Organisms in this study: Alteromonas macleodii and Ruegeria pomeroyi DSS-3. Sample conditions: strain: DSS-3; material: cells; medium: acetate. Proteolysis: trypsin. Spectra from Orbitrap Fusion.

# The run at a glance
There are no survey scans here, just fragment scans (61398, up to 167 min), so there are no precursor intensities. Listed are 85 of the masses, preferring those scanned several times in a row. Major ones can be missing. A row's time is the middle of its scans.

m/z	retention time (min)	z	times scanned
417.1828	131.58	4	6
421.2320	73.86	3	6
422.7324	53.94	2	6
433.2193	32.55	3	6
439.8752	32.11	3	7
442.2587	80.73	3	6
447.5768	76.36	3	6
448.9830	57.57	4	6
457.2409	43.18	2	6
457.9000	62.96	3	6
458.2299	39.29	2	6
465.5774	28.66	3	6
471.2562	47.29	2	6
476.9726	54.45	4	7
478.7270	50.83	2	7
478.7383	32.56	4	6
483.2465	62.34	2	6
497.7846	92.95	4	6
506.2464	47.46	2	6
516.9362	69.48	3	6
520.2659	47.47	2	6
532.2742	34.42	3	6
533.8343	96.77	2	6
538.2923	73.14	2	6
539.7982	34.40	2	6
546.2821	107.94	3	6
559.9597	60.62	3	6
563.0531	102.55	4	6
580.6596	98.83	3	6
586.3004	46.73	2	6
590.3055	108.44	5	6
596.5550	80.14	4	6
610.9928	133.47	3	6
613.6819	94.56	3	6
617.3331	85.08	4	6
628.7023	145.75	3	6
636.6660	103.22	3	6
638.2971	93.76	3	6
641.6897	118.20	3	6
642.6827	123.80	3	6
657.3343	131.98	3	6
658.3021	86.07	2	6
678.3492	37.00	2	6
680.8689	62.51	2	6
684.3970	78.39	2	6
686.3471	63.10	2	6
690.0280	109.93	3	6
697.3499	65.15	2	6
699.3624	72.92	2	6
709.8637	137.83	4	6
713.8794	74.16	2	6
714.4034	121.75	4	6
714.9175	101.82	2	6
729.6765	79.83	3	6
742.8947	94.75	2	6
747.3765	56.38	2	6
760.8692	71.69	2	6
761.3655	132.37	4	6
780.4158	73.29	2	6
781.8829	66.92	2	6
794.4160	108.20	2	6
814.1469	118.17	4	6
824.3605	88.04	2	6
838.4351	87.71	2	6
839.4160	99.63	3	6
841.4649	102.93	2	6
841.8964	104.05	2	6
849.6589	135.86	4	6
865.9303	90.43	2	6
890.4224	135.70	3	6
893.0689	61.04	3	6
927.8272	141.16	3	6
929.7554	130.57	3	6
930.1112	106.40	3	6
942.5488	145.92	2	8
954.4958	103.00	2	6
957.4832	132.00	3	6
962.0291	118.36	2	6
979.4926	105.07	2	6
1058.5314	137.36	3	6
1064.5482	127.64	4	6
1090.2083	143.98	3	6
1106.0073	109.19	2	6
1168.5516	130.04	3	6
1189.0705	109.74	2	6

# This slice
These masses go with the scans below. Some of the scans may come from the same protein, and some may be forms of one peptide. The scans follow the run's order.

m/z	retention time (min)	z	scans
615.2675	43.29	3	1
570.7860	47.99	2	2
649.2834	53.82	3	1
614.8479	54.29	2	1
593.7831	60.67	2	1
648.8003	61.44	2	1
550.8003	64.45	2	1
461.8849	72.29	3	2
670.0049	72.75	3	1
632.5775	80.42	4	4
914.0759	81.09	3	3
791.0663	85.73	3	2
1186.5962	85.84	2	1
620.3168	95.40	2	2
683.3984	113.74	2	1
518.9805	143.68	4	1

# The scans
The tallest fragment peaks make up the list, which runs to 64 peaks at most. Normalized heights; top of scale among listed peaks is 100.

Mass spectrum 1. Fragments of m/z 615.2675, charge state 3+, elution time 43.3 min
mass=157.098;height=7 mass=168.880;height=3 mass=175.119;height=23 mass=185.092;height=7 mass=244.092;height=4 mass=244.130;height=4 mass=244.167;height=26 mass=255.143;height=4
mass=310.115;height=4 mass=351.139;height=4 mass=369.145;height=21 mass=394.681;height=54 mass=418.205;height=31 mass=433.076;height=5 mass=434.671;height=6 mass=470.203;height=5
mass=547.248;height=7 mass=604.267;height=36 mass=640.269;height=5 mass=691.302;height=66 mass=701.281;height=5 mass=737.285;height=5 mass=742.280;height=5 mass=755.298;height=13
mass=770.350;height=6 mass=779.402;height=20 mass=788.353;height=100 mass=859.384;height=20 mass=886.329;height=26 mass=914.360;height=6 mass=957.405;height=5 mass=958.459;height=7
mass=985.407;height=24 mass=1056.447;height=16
Matched peaks:
m/z 175.119: y(1) +R
m/z 418.205: y(4) +GGE
m/z 547.248: y(5) +E
m/z 604.267: y(6) +G
m/z 691.302: y(7) +S
m/z 788.353: y(8) +P
m/z 394.681: y(8)²⁺
m/z 859.384: y(9) +A
m/z 958.459: y(10) +V
m/z 244.130: b(3) +AAT
m/z 640.269: b(7)
m/z 755.298: b(8) +D
m/z 886.329: b(9) +M
m/z 985.407: b(10) +V
m/z 1056.447: b(11) +A
m/z 770.350: y(8)-H2O
m/z 737.285: b(8)-H2O
m/z 369.145: b(8)-H2O²⁺
m/z 434.671: b(9)-H2O²⁺
m/z 957.405: a(10)
m/z 157.098: int. PS-CO
m/z 185.092: int. PS
m/z 244.092: int. GEG
m/z 310.115: int. DGH
Possible identities:
- AATSDGHDMVAPSGEGGER: high
Source protein: 3-oxoacyl-[acyl-carrier-protein] synthase 1 (fabB, Q5LKE1)

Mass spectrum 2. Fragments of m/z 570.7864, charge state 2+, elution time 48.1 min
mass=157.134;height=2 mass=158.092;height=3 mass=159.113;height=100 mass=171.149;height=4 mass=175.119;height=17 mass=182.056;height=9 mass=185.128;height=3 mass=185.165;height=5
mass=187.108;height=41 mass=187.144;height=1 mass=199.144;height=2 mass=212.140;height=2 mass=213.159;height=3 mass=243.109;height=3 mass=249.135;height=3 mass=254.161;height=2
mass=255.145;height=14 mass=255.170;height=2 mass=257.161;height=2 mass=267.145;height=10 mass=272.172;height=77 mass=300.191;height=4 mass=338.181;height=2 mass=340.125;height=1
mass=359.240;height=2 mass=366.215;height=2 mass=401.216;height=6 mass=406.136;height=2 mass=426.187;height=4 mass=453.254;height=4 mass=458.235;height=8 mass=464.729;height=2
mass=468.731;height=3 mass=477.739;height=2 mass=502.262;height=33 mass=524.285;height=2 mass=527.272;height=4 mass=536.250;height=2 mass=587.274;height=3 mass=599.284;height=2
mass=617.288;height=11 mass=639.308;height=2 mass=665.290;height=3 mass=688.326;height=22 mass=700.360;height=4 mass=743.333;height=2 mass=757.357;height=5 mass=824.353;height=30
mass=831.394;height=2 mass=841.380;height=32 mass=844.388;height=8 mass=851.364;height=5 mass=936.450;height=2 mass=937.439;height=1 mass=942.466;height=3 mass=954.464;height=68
Matched peaks:
m/z 175.119: y(1) +R
m/z 272.172: y(2) +P
m/z 401.216: y(3) +E
m/z 458.235: y(4) +G
m/z 158.092: y(1)-NH3
m/z 254.161: y(2)-H2O
m/z 255.145: y(2)-NH3
Possible identities:
- FTASYLGEPR: low
Source protein: LysR family transcriptional regulator (KBY27_18960, A0A9Q3WQ17), if the peptide is right

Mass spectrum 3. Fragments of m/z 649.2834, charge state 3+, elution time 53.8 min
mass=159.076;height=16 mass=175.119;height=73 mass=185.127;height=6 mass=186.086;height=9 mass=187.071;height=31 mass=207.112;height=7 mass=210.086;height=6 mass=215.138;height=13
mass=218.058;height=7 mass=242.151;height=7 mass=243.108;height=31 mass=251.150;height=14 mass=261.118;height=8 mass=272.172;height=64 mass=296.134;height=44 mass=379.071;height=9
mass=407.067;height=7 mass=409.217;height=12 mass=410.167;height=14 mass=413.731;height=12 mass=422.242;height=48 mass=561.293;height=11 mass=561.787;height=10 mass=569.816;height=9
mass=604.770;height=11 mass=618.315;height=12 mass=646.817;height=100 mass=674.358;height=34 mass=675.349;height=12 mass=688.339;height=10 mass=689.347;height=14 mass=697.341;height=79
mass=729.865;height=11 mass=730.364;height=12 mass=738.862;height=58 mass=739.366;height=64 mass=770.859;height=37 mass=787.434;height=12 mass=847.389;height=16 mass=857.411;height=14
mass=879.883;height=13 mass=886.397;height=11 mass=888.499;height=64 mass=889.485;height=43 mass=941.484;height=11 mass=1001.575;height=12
Matched peaks: nothing assigned
Possible identities: none found

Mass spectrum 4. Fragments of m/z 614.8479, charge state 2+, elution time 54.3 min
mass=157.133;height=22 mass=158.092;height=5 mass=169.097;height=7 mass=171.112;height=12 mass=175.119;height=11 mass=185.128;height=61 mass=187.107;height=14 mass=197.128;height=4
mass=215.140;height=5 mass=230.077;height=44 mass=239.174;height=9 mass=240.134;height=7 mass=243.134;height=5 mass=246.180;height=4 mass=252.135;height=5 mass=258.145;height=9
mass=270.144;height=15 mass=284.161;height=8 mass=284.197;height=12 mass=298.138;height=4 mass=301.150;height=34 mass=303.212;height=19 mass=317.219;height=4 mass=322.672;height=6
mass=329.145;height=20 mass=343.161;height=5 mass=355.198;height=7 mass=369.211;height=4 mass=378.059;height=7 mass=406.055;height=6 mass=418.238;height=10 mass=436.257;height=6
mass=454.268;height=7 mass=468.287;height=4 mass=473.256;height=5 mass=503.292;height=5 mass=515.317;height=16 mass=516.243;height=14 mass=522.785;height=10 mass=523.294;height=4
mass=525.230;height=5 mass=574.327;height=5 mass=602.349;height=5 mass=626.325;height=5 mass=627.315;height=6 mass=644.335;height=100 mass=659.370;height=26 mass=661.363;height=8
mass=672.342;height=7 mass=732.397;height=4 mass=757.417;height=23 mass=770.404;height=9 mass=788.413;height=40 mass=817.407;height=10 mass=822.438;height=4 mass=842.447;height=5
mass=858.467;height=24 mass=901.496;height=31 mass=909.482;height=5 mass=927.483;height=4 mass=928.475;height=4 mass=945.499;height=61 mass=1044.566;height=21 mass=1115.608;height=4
Matched peaks:
m/z 303.212: y(2) +RK
m/z 418.238: y(3) +D
m/z 644.335: y(5) +PE
m/z 322.672: y(5)²⁺
m/z 757.417: y(6) +L
m/z 858.467: y(7) +T
m/z 945.499: y(8) +S
m/z 473.256: y(8)²⁺
m/z 1044.566: y(9) +V
m/z 522.785: y(9)²⁺
m/z 1115.608: y(10) +A
m/z 185.128: b(2) +LA
m/z 284.197: b(3) +V
m/z 626.325: y(5)-H2O
m/z 627.315: y(5)-NH3
m/z 927.483: y(8)-H2O
m/z 928.475: y(8)-NH3
m/z 454.268: b(5)-H2O
m/z 157.133: a(2)
m/z 169.097: int. VS-H2O
m/z 171.112: int. AV
m/z 187.107: int. VS
m/z 197.128: int. TL-H2O
m/z 215.140: int. TL
m/z 240.134: int. AVS-H2O
m/z 258.145: int. AVS
Possible identities:
- LAVSTLPEDRK: high
Source protein: 3-oxoacyl-[acyl-carrier-protein] synthase 1 (fabB, Q5LKE1)
Likely interfering peptide: GGDVIEGSPTAVK [z=2] - b(3) 230.077, y(2) 246.180, y(3) 317.219, b(4) 329.145, y(5) 515.317, y(6) 602.349, y(7) 659.370, y(8) 788.413, y(9) 901.496

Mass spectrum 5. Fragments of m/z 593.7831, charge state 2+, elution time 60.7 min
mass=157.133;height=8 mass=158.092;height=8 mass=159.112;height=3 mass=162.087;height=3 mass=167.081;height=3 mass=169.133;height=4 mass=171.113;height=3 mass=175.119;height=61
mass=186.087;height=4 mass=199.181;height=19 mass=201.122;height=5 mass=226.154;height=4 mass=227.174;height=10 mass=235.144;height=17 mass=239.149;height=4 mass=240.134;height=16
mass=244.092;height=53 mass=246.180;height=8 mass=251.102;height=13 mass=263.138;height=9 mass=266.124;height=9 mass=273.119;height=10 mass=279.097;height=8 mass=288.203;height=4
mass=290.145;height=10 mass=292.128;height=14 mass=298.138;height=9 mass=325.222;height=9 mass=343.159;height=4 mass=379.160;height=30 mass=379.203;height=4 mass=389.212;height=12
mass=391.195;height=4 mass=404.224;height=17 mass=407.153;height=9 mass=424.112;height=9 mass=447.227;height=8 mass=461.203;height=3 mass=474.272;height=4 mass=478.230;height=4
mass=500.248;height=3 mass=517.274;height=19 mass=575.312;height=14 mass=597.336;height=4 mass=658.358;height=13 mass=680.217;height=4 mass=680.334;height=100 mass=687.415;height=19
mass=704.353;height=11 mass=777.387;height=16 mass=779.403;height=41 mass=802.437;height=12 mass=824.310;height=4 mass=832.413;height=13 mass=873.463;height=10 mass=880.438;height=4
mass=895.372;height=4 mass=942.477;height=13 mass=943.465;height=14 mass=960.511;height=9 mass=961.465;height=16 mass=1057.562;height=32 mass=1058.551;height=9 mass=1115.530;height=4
Matched peaks: nothing assigned
Possible identities: no confident match
A peptide near this m/z would explain some peaks: AGDYVYQVDR [z=2] - y(1) 175.119, b(3) 244.092, y(2) 290.145, y(3) 389.212, b(4) 407.153, y(4) 517.274, y(5) 680.334, y(6) 779.403

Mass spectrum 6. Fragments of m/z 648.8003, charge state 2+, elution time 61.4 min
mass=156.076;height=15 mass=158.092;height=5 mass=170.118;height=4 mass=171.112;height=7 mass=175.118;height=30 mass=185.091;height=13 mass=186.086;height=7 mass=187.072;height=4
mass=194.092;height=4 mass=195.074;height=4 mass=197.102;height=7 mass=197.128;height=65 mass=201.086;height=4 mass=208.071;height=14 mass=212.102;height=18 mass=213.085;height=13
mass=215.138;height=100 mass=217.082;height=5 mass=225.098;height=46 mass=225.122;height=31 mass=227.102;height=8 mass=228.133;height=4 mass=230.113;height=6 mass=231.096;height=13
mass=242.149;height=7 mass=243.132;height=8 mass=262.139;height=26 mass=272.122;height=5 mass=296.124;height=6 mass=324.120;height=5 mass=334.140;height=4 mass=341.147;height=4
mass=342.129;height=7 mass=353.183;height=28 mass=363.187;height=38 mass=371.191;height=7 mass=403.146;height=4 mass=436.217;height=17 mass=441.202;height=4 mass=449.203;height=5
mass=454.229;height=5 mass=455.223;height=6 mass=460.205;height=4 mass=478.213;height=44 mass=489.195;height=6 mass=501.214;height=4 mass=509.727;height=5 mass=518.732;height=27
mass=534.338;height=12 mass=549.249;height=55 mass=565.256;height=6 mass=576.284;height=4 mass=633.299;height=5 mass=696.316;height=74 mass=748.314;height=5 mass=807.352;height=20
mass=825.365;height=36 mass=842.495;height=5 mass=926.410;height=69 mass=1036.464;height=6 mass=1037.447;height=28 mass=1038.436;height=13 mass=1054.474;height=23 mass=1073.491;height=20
Matched peaks:
m/z 262.139: y(2) +DK
m/z 363.187: y(3) +T
m/z 478.213: y(4) +D
m/z 549.249: y(5) +A
m/z 696.316: y(6) +F
m/z 825.365: y(7) +E
m/z 926.410: y(8) +T
m/z 1054.474: y(9) +Q
m/z 243.132: b(2) +EI
m/z 371.191: b(3) +Q
m/z 460.205: y(4)-H2O
m/z 807.352: y(7)-H2O
m/z 1036.464: y(9)-H2O
m/z 1037.447: y(9)-NH3
m/z 518.732: y(9)-H2O²⁺
m/z 225.122: b(2)-H2O
m/z 353.183: b(3)-H2O
m/z 454.229: b(4)-H2O
m/z 215.138: a(2)
m/z 187.072: int. AD
m/z 212.102: int. QT-H2O
m/z 213.085: int. TE-H2O
m/z 217.082: int. DT
m/z 230.113: int. QT
m/z 231.096: int. TE
m/z 242.149: int. IQ
m/z 334.140: int. FAD
m/z 403.146: int. ADTD
m/z 449.203: int. TEFA
Possible identities:
- EIQTEFADTDK: high
Source protein: Hypoxanthine phosphoribosyltransferase (hpt, Q5LRM8)

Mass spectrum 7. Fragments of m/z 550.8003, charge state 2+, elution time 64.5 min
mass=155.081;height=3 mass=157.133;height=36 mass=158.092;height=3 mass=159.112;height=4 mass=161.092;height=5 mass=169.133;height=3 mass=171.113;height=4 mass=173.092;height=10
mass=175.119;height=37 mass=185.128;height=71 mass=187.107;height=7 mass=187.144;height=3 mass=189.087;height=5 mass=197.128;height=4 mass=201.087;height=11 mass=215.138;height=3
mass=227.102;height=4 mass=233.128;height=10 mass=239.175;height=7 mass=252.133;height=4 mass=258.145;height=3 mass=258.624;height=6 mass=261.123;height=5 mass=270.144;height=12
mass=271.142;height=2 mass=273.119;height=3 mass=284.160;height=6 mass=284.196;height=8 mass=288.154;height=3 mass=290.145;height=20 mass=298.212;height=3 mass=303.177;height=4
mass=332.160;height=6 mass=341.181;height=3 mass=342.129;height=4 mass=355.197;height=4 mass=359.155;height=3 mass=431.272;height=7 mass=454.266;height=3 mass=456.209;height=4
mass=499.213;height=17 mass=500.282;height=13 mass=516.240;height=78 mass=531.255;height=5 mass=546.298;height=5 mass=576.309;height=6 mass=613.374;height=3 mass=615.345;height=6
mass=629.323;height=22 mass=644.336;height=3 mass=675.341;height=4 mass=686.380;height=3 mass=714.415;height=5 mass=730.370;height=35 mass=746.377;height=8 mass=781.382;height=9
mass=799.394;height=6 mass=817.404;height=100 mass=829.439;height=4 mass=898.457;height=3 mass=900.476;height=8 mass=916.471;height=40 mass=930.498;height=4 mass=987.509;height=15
Against scan 4, this peptide measures about 128.10 Da lighter. The peaks in common include scan 4's b(2) and b(3). Shifted by that mass: that scan's y(2) to 175.119 (y(1) here), y(3) to 290.145 (y(2) here), y(5) to 516.240 (y(4) here), y(6) to 629.323 (y(5) here), y(7) to 730.370 (y(6) here).
Matched peaks:
m/z 175.119: y(1) +R
m/z 290.145: y(2) +D
m/z 516.240: y(4) +PE
m/z 629.323: y(5) +L
m/z 730.370: y(6) +T
m/z 817.404: y(7) +S
m/z 916.471: y(8) +V
m/z 987.509: y(9) +A
m/z 185.128: b(2) +LA
m/z 284.196: b(3) +V
m/z 158.092: y(1)-NH3
m/z 273.119: y(2)-NH3
m/z 499.213: y(4)-NH3
m/z 799.394: y(7)-H2O
m/z 898.457: y(8)-H2O
m/z 454.266: b(5)-H2O
m/z 157.133: a(2)
m/z 159.112: int. VS-CO
m/z 171.113: int. AV
m/z 187.107: int. VS
m/z 187.144: int. TL-CO
m/z 197.128: int. TL-H2O
m/z 215.138: int. TL
m/z 227.102: int. PE
m/z 258.145: int. AVS
m/z 270.144: int. VST-H2O
m/z 288.154: int. VST
m/z 342.129: int. PED
Possible identities:
- LAVSTLPEDR: high
Source protein: 3-oxoacyl-[acyl-carrier-protein] synthase 1 (fabB, Q5LKE1)
Likely interfering peptide: STPYAAQLAAEDAGRK [z=3] - b(2) 189.087, y(4) 431.272, y(5) 546.298, y(6) 675.341, y(7) 746.377, y(9) 930.498

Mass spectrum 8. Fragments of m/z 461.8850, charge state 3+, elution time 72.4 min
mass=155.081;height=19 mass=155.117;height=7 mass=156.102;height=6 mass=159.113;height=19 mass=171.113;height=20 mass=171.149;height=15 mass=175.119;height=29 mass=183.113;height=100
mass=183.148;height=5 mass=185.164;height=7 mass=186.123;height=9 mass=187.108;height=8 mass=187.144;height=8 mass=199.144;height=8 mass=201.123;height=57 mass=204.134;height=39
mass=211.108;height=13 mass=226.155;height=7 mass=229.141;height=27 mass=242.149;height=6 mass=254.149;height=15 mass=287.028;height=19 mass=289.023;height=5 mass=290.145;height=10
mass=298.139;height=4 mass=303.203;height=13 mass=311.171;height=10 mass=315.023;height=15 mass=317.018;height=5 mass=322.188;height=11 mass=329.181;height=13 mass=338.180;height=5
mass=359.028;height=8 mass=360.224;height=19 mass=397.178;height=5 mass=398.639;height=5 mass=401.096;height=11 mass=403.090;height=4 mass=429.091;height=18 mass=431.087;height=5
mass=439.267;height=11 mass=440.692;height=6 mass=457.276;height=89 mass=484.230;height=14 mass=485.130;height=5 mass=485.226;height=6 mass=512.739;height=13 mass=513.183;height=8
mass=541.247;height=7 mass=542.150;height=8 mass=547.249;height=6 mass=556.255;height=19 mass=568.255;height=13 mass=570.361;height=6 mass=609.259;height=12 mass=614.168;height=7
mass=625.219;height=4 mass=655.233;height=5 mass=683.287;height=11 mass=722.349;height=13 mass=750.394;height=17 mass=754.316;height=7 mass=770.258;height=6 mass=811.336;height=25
Matched peaks: nothing assigned
Possible identities: not identified

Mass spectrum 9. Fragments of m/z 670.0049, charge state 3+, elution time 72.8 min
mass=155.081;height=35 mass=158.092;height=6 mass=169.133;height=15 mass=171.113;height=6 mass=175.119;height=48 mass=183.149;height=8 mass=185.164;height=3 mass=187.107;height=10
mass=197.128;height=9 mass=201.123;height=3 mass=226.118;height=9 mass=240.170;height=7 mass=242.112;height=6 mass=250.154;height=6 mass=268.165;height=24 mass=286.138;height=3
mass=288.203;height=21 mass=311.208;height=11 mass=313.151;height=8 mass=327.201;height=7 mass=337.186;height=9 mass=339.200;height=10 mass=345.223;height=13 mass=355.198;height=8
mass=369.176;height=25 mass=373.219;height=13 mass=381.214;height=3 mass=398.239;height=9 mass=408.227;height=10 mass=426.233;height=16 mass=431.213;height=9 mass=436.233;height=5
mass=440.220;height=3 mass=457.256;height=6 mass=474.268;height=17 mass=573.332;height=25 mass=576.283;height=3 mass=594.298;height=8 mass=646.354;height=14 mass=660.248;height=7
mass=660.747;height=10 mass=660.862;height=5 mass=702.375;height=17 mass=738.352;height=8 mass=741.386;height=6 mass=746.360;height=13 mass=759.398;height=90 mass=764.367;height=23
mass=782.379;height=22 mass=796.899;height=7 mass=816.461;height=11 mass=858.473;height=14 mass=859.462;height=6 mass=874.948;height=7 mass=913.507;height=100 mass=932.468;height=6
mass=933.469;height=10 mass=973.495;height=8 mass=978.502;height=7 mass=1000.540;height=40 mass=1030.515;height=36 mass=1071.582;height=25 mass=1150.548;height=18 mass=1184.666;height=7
Matched peaks:
m/z 175.119: y(1) +R
m/z 345.223: y(3) +AV
m/z 474.268: y(4) +E
m/z 573.332: y(5) +V
m/z 702.375: y(6) +E
m/z 759.398: y(7) +G
m/z 858.473: y(8) +V
m/z 973.495: y(9) +D
m/z 1030.515: y(10) +G
m/z 436.233: b(4)
m/z 594.298: b(6) +GT
m/z 782.379: b(8) +ST
m/z 440.220: b(9)²⁺ +P
m/z 978.502: b(10) +V
m/z 1150.548: b(12) +GD
m/z 158.092: y(1)-NH3
m/z 741.386: y(7)-H2O
m/z 576.283: b(6)-H2O
m/z 764.367: b(8)-H2O
m/z 431.213: b(9)-H2O²⁺
m/z 286.138: int. STP
m/z 355.198: int. TPVG
m/z 369.176: int. PVGD
Possible identities:
- INAHGTSTPVGDVGEVEAVR: high
Source protein: 3-oxoacyl-[acyl-carrier-protein] synthase 1 (fabB, Q5LKE1)

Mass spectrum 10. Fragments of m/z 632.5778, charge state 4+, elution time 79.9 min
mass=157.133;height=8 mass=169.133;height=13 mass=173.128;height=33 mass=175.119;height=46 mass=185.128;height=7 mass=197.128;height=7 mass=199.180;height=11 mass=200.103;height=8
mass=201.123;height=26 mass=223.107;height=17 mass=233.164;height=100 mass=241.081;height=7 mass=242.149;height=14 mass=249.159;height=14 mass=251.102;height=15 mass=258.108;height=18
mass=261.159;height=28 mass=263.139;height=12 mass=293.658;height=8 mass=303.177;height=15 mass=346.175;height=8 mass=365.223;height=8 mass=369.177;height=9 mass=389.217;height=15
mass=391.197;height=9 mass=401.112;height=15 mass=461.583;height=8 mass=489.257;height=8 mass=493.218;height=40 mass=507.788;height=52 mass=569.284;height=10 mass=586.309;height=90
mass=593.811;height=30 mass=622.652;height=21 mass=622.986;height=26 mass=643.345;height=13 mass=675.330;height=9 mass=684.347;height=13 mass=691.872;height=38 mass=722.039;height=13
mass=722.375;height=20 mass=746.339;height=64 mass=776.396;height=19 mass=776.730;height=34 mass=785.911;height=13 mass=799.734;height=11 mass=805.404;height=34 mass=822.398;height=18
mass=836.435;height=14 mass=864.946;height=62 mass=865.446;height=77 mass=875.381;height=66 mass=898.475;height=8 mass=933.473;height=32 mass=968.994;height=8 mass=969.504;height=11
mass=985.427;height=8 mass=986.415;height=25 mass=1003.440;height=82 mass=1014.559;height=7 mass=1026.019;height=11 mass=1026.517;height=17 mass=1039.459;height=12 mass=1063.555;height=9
Matched peaks:
m/z 175.119: y(1) +R
m/z 365.223: y(6)²⁺
m/z 1014.559: y(9) +VGE
m/z 507.788: y(9)²⁺
m/z 593.811: y(11)²⁺ +GD
m/z 643.345: y(12)²⁺ +V
m/z 691.872: y(13)²⁺ +P
m/z 461.583: y(13)³⁺
m/z 785.911: y(15)²⁺ +ST
m/z 836.435: y(16)²⁺ +T
m/z 864.946: y(17)²⁺ +G
m/z 933.473: y(18)²⁺ +H
m/z 622.652: y(18)³⁺
m/z 968.994: y(19)²⁺ +A
m/z 1026.019: y(20)²⁺ +N
m/z 684.347: y(20)³⁺
m/z 722.039: y(21)³⁺ +I
m/z 776.396: y(22)³⁺ +Y
m/z 805.404: y(23)³⁺ +S
m/z 201.123: b(2) +IS
m/z 898.475: y(8)-NH3
m/z 346.175: b(3)-H2O
m/z 173.128: a(2)
m/z 369.177: int. PVGD
m/z 391.197: int. YIN
m/z 622.986: y(18)³⁺ iso1
m/z 722.375: y(21)³⁺ iso1
m/z 776.730: y(22)³⁺ iso1
m/z 865.446: y(17)²⁺ iso1
m/z 969.504: y(19)²⁺ iso1
m/z 1026.517: y(20)²⁺ iso1
Possible identities:
- ISYINAHGTSTPVGDVGEVEAVRR: high
Source protein: 3-oxoacyl-[acyl-carrier-protein] synthase 1 (fabB, Q5LKE1)
Likely interfering peptide: FLQEC[+57.0215]PWQR [z=2] - b(2) 261.159, y(2) 303.177, b(3) 389.217, y(3) 489.257, y(4) 586.309, y(5) 746.339, y(6) 875.381, y(7) 1003.440

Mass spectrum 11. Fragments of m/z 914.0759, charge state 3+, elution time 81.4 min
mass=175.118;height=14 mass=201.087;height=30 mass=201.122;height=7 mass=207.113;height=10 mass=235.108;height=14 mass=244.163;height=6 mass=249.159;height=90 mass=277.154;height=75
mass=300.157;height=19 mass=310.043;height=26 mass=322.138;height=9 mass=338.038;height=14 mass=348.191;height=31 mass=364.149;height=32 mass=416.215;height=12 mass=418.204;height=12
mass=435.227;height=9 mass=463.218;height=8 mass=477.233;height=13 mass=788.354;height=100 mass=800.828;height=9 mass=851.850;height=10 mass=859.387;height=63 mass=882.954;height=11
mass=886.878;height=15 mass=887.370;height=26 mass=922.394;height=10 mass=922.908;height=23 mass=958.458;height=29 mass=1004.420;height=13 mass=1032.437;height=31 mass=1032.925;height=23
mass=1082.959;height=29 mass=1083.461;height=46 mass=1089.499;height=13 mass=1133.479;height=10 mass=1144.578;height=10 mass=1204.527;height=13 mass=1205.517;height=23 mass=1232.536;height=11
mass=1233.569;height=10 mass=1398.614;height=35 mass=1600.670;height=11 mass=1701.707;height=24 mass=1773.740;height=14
Relative to scan 1, this peptide measures about 896.43 Da heavier. The peaks in common include scan 1's y(1), y(4), y(8), y(9) and y(10).
Matched peaks:
m/z 175.118: y(1) +R
m/z 418.204: y(4) +GGE
m/z 788.354: y(8)
m/z 859.387: y(9) +A
m/z 958.458: y(10) +V
m/z 1089.499: y(11) +M
m/z 1204.527: y(12) +D
m/z 1398.614: y(14) +GH
m/z 1600.670: y(16) +SD
m/z 800.828: y(16)²⁺
m/z 1701.707: y(17) +T
m/z 886.878: y(18)²⁺ +A
m/z 922.394: y(19)²⁺ +A
m/z 1032.437: y(21)²⁺ +GY
m/z 1082.959: y(22)²⁺ +T
m/z 1232.536: y(25)²⁺ +AEV
m/z 277.154: b(2) +IY
m/z 348.191: b(3) +A
m/z 477.233: b(4) +E
m/z 249.159: a(2)
m/z 201.087: int. AE
m/z 201.122: int. VT
m/z 207.113: int. YA-CO
m/z 235.108: int. YA
m/z 300.157: int. AEV
m/z 322.138: int. TGY
m/z 364.149: int. YAE
m/z 463.218: int. YAEV
m/z 1083.461: y(22)²⁺ iso1
Possible identities:
- IYAEVTGYAATSDGHDMVAPSGEGGER: high
Source protein: 3-oxoacyl-[acyl-carrier-protein] synthase 1 (fabB, Q5LKE1)

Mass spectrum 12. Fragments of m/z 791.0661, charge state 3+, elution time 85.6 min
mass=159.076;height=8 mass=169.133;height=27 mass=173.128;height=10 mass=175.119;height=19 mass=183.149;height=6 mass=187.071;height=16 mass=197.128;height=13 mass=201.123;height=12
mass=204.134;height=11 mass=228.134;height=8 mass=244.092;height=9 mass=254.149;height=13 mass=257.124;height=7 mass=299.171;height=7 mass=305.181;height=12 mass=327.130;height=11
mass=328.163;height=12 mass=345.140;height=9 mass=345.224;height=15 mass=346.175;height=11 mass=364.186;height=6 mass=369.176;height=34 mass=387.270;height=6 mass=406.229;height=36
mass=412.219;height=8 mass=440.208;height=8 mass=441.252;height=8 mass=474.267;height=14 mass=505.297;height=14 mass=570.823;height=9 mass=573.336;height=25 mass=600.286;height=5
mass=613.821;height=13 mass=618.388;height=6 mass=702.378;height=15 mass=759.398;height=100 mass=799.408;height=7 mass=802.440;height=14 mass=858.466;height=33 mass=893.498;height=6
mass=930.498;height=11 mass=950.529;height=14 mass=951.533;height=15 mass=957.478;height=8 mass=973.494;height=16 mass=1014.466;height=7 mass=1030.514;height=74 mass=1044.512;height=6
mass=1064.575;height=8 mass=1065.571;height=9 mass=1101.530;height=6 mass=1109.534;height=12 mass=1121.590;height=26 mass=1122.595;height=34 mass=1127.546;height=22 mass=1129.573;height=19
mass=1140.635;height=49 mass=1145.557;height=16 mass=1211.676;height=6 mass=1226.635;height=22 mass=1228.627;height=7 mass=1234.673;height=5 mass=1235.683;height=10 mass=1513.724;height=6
Against scan 10, the neutral mass is about 156.11 Da lighter. The peaks in common include scan 10's b(2) and y(1). Moved by the same mass, divided by the ion's charge: that scan's y(9) to 858.466 (y(8) here), y(13)²⁺ to 613.821 (y(12)²⁺ here).
Matched peaks:
m/z 175.119: y(1) +R
m/z 345.224: y(3) +AV
m/z 474.267: y(4) +E
m/z 573.336: y(5) +V
m/z 702.378: y(6) +E
m/z 759.398: y(7) +G
m/z 858.466: y(8) +V
m/z 973.494: y(9) +D
m/z 1030.514: y(10) +G
m/z 1129.573: y(11) +V
m/z 1226.635: y(12) +P
m/z 613.821: y(12)²⁺
m/z 201.123: b(2) +IS
m/z 364.186: b(3) +Y
m/z 799.408: b(7)
m/z 957.478: b(9) +GT
m/z 1044.512: b(10) +S
m/z 1145.557: b(11) +T
m/z 1513.724: b(15)
m/z 346.175: b(3)-H2O
m/z 1127.546: b(11)-H2O
m/z 173.128: a(2)
m/z 159.076: int. GT
m/z 169.133: int. PV-CO
m/z 197.128: int. PV
m/z 228.134: int. IN
m/z 254.149: int. PVG
m/z 299.171: int. INA
m/z 369.176: int. PVGD
Possible identities:
- ISYINAHGTSTPVGDVGEVEAVR: high
Source protein: 3-oxoacyl-[acyl-carrier-protein] synthase 1 (fabB, Q5LKE1)
Likely interfering peptide: GEGTLGNGGAFLVTTGK [z=2] - b(2) 187.071, y(2) 204.134, b(3) 244.092, y(3) 305.181, b(4) 345.140, y(4) 406.229, y(5) 505.297, y(10) 950.529, y(11) 1064.575, y(12) 1121.590, y(13) 1234.673

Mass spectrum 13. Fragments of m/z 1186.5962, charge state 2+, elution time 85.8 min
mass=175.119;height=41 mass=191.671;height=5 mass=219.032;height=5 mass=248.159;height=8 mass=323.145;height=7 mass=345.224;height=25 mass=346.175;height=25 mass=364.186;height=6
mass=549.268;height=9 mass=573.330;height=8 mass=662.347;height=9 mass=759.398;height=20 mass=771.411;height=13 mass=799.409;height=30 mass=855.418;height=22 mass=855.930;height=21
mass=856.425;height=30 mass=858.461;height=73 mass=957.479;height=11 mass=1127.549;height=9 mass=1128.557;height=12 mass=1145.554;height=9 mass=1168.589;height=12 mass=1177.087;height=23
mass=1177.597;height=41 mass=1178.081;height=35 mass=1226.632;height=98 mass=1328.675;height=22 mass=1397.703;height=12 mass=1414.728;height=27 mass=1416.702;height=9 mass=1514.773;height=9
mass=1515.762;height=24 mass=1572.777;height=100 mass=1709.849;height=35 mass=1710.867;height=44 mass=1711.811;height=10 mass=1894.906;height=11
Matched peaks:
m/z 175.119: y(1) +R
m/z 345.224: y(3) +AV
m/z 573.330: y(5) +VE
m/z 759.398: y(7) +GE
m/z 858.461: y(8) +V
m/z 1226.632: y(12)
m/z 1414.728: y(14) +ST
m/z 1515.762: y(15) +T
m/z 1572.777: y(16) +G
m/z 1709.849: y(17) +H
m/z 855.418: y(17)²⁺
m/z 1894.906: y(19) +NA
m/z 364.186: b(3) +ISY
m/z 662.347: b(6) +INA
m/z 799.409: b(7) +H
m/z 856.425: b(8) +G
m/z 957.479: b(9) +T
m/z 1145.554: b(11) +ST
m/z 1397.703: y(14)-NH3
m/z 346.175: b(3)-H2O
m/z 1127.549: b(11)-H2O
m/z 771.411: a(7)
m/z 1177.087: precursor-H2O²⁺
m/z 1177.597: precursor-NH3²⁺
m/z 323.145: int. NAH
m/z 1128.557: b(11)-H2O iso1
Possible identities:
- ISYINAHGTSTPVGDVGEVEAVR isolated at M+1: high
Source protein: 3-oxoacyl-[acyl-carrier-protein] synthase 1 (fabB, Q5LKE1)

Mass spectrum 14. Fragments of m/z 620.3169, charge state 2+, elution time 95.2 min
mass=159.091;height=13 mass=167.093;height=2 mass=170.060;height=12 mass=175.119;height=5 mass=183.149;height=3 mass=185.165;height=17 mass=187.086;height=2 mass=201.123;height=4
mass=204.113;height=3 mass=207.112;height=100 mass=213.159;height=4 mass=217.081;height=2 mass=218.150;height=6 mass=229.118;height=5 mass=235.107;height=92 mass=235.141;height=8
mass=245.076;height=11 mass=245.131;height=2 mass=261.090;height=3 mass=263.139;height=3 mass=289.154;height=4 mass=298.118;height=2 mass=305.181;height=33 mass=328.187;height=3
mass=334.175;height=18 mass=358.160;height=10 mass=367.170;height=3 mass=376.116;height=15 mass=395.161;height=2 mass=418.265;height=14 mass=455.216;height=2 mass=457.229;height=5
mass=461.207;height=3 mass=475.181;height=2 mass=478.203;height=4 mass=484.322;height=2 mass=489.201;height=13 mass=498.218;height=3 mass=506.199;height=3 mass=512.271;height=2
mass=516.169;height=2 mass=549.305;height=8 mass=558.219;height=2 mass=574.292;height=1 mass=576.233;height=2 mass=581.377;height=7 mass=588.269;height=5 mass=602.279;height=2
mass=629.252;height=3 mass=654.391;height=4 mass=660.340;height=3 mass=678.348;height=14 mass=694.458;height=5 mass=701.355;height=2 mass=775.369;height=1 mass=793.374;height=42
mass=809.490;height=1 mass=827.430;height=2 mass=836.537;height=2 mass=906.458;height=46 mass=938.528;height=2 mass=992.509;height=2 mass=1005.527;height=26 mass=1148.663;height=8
Matched peaks:
m/z 218.150: y(2) +AK
m/z 305.181: y(3) +S
m/z 418.265: y(4) +I
m/z 549.305: y(5) +M
m/z 678.348: y(6) +E
m/z 793.374: y(7) +D
m/z 906.458: y(8) +I
m/z 1005.527: y(9) +V
m/z 235.107: b(2) +AY
m/z 334.175: b(3) +V
m/z 201.123: y(2)-NH3
m/z 660.340: y(6)-H2O
m/z 775.369: y(7)-H2O
m/z 207.112: a(2)
m/z 185.165: int. VI-CO
m/z 213.159: int. VI
m/z 217.081: int. DE-CO
m/z 229.118: int. ID
m/z 235.141: int. YV-CO
m/z 245.076: int. DE
m/z 245.131: int. MI
m/z 261.090: int. EM
m/z 263.139: int. YV
m/z 328.187: int. VID
m/z 358.160: int. IDE
m/z 376.116: int. DEM
m/z 457.229: int. VIDE
m/z 461.207: int. EMIS
m/z 489.201: int. IDEM
Possible identities:
- AYVIDEMISAK: high
Source protein: Hypoxanthine phosphoribosyltransferase (hpt, Q5LRM8)
Likely interfering peptide: WQAEGHPIEDLPPVIR [z=3] - y(1) 175.119, y(4) 484.322, y(5) 581.377, y(6) 694.458, y(7) 809.490, y(8) 938.528, y(10) 1148.663

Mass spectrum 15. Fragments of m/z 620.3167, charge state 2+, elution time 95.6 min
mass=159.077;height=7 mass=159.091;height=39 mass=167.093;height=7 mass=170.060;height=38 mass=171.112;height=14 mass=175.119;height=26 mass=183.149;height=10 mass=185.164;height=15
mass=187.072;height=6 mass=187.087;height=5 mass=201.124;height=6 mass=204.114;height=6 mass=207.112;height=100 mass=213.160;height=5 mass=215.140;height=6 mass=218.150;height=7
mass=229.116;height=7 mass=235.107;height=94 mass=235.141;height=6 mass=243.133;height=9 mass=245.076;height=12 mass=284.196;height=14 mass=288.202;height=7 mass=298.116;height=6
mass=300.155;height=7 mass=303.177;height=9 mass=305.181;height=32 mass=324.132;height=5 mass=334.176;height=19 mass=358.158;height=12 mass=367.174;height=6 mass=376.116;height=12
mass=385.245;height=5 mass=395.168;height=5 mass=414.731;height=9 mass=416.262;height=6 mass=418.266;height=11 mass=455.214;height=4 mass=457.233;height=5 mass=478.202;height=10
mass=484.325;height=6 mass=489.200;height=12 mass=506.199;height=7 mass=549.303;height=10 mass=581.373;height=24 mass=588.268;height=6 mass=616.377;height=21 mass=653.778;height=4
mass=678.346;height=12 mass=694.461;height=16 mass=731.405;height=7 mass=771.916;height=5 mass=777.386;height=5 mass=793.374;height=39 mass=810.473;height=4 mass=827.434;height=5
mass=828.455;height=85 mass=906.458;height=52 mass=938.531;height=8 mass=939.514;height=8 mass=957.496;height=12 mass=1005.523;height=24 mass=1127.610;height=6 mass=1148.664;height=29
The same precursor as scan 14 and at about the same time. Shared peaks include scan 14's y(2), y(3), y(4), y(5), y(6), y(7), y(8) and y(9).
Matched peaks:
m/z 218.150: y(2) +AK
m/z 305.181: y(3) +S
m/z 418.266: y(4) +I
m/z 549.303: y(5) +M
m/z 678.346: y(6) +E
m/z 793.374: y(7) +D
m/z 906.458: y(8) +I
m/z 1005.523: y(9) +V
m/z 235.107: b(2) +AY
m/z 334.176: b(3) +V
m/z 201.124: y(2)-NH3
m/z 207.112: a(2)
m/z 358.158: int. IDE
m/z 376.116: int. DEM
m/z 489.200: int. IDEM
Possible identities:
- AYVIDEMISAK: high
Source protein: Hypoxanthine phosphoribosyltransferase (hpt, Q5LRM8)
Likely interfering peptide: LGLEPDSLIGAR [z=2] - b(2) 171.112, y(1) 175.119, b(3) 284.196, y(3) 303.177, y(4) 416.262, y(6) 616.377, y(7) 731.405, y(8) 828.455, y(9) 957.496, y(11) 1127.610

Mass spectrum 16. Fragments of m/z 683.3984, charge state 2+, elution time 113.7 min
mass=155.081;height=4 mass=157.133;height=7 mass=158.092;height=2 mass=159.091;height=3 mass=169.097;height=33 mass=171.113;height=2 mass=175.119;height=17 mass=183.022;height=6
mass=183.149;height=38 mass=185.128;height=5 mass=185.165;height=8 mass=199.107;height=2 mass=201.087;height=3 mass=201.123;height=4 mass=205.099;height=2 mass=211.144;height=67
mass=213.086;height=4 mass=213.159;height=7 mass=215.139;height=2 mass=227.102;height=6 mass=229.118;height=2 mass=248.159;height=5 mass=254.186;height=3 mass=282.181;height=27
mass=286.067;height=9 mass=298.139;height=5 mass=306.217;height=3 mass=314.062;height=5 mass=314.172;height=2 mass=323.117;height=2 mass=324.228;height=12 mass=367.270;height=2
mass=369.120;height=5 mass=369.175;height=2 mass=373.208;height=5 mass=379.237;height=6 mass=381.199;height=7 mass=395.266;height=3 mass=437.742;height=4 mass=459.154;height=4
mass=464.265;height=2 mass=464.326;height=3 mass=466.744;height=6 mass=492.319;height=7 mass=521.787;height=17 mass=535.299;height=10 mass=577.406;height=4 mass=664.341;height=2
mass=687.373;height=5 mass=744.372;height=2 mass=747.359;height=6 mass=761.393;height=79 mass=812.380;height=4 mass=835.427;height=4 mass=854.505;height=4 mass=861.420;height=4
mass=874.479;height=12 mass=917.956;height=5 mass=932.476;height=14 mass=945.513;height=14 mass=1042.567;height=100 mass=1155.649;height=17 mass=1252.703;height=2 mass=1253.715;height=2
Matched peaks:
m/z 175.119: y(1) +R
m/z 464.265: y(4) +AFA
m/z 535.299: y(5) +A
m/z 664.341: y(6) +E
m/z 761.393: y(7) +P
m/z 381.199: y(7)²⁺
m/z 874.479: y(8) +L
m/z 437.742: y(8)²⁺
m/z 945.513: y(9) +A
m/z 1042.567: y(10) +P
m/z 521.787: y(10)²⁺
m/z 1155.649: y(11) +L
m/z 1252.703: y(12) +P
m/z 211.144: b(2) +LP
m/z 324.228: b(3) +L
m/z 492.319: b(5) +PA
m/z 158.092: y(1)-NH3
m/z 744.372: y(7)-NH3
m/z 306.217: b(3)-H2O
m/z 183.149: a(2)
m/z 464.326: a(5)
m/z 157.133: int. AL-CO
m/z 169.097: int. PA
m/z 185.128: int. AL
m/z 199.107: int. PE-CO
m/z 201.087: int. EA
m/z 227.102: int. PE
m/z 282.181: int. LPA
m/z 298.139: int. PEA
m/z 369.175: int. PEAA
m/z 379.237: int. PLPA
m/z 395.266: int. LPAL
m/z 1253.715: y(12) iso1
Possible identities:
- LPLPALPEAAFAR: high
Source protein: Adenosylcobinamide-GDP ribazoletransferase (cobS, Q5LTJ2)

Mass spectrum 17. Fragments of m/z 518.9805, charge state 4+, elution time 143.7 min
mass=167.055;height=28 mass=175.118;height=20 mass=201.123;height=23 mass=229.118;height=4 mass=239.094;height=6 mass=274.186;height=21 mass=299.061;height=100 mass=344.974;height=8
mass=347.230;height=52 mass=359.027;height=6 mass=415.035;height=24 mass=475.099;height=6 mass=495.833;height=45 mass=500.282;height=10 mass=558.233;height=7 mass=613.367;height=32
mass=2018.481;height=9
Matched peaks: nothing assigned
Possible identities: no reliable match

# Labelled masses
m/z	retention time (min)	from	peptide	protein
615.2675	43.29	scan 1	AATSDGHDMVAPSGEGGER	fabB
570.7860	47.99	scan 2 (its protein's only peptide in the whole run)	FTASYLGEPR (only a guess)	LysR family transcriptional regulator (A0A9Q3WQ17), if the peptide is right (rests on one peptide)
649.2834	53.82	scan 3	not assigned	-
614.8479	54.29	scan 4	LAVSTLPEDRK	fabB
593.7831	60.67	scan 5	not assigned	-
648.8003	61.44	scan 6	EIQTEFADTDK	hpt
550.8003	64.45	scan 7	LAVSTLPEDR	fabB
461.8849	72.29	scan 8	not assigned	-
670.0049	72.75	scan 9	INAHGTSTPVGDVGEVEAVR	fabB
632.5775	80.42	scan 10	ISYINAHGTSTPVGDVGEVEAVRR	fabB
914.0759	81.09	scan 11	IYAEVTGYAATSDGHDMVAPSGEGGER	fabB
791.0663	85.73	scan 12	ISYINAHGTSTPVGDVGEVEAVR	fabB
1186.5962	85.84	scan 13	ISYINAHGTSTPVGDVGEVEAVR isolated at M+1	fabB
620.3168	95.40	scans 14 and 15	AYVIDEMISAK	hpt
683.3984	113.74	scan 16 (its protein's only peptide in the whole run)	LPLPALPEAAFAR	cobS (rests on one peptide)
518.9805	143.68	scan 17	not assigned	-

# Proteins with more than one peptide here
- Scans 1, 4, 7, 9, 10, 11, 12 and 13: 7 peptides of 3-oxoacyl-[acyl-carrier-protein] synthase 1 (fabB, Q5LKE1). These scans cover residues 252-278 and 282-316 of its 409 residues.
- Scans 6, 14 and 15: 2 peptides of Hypoxanthine phosphoribosyltransferase (hpt, Q5LRM8). These scans cover residues 5-15 and 27-37 of its 180 residues.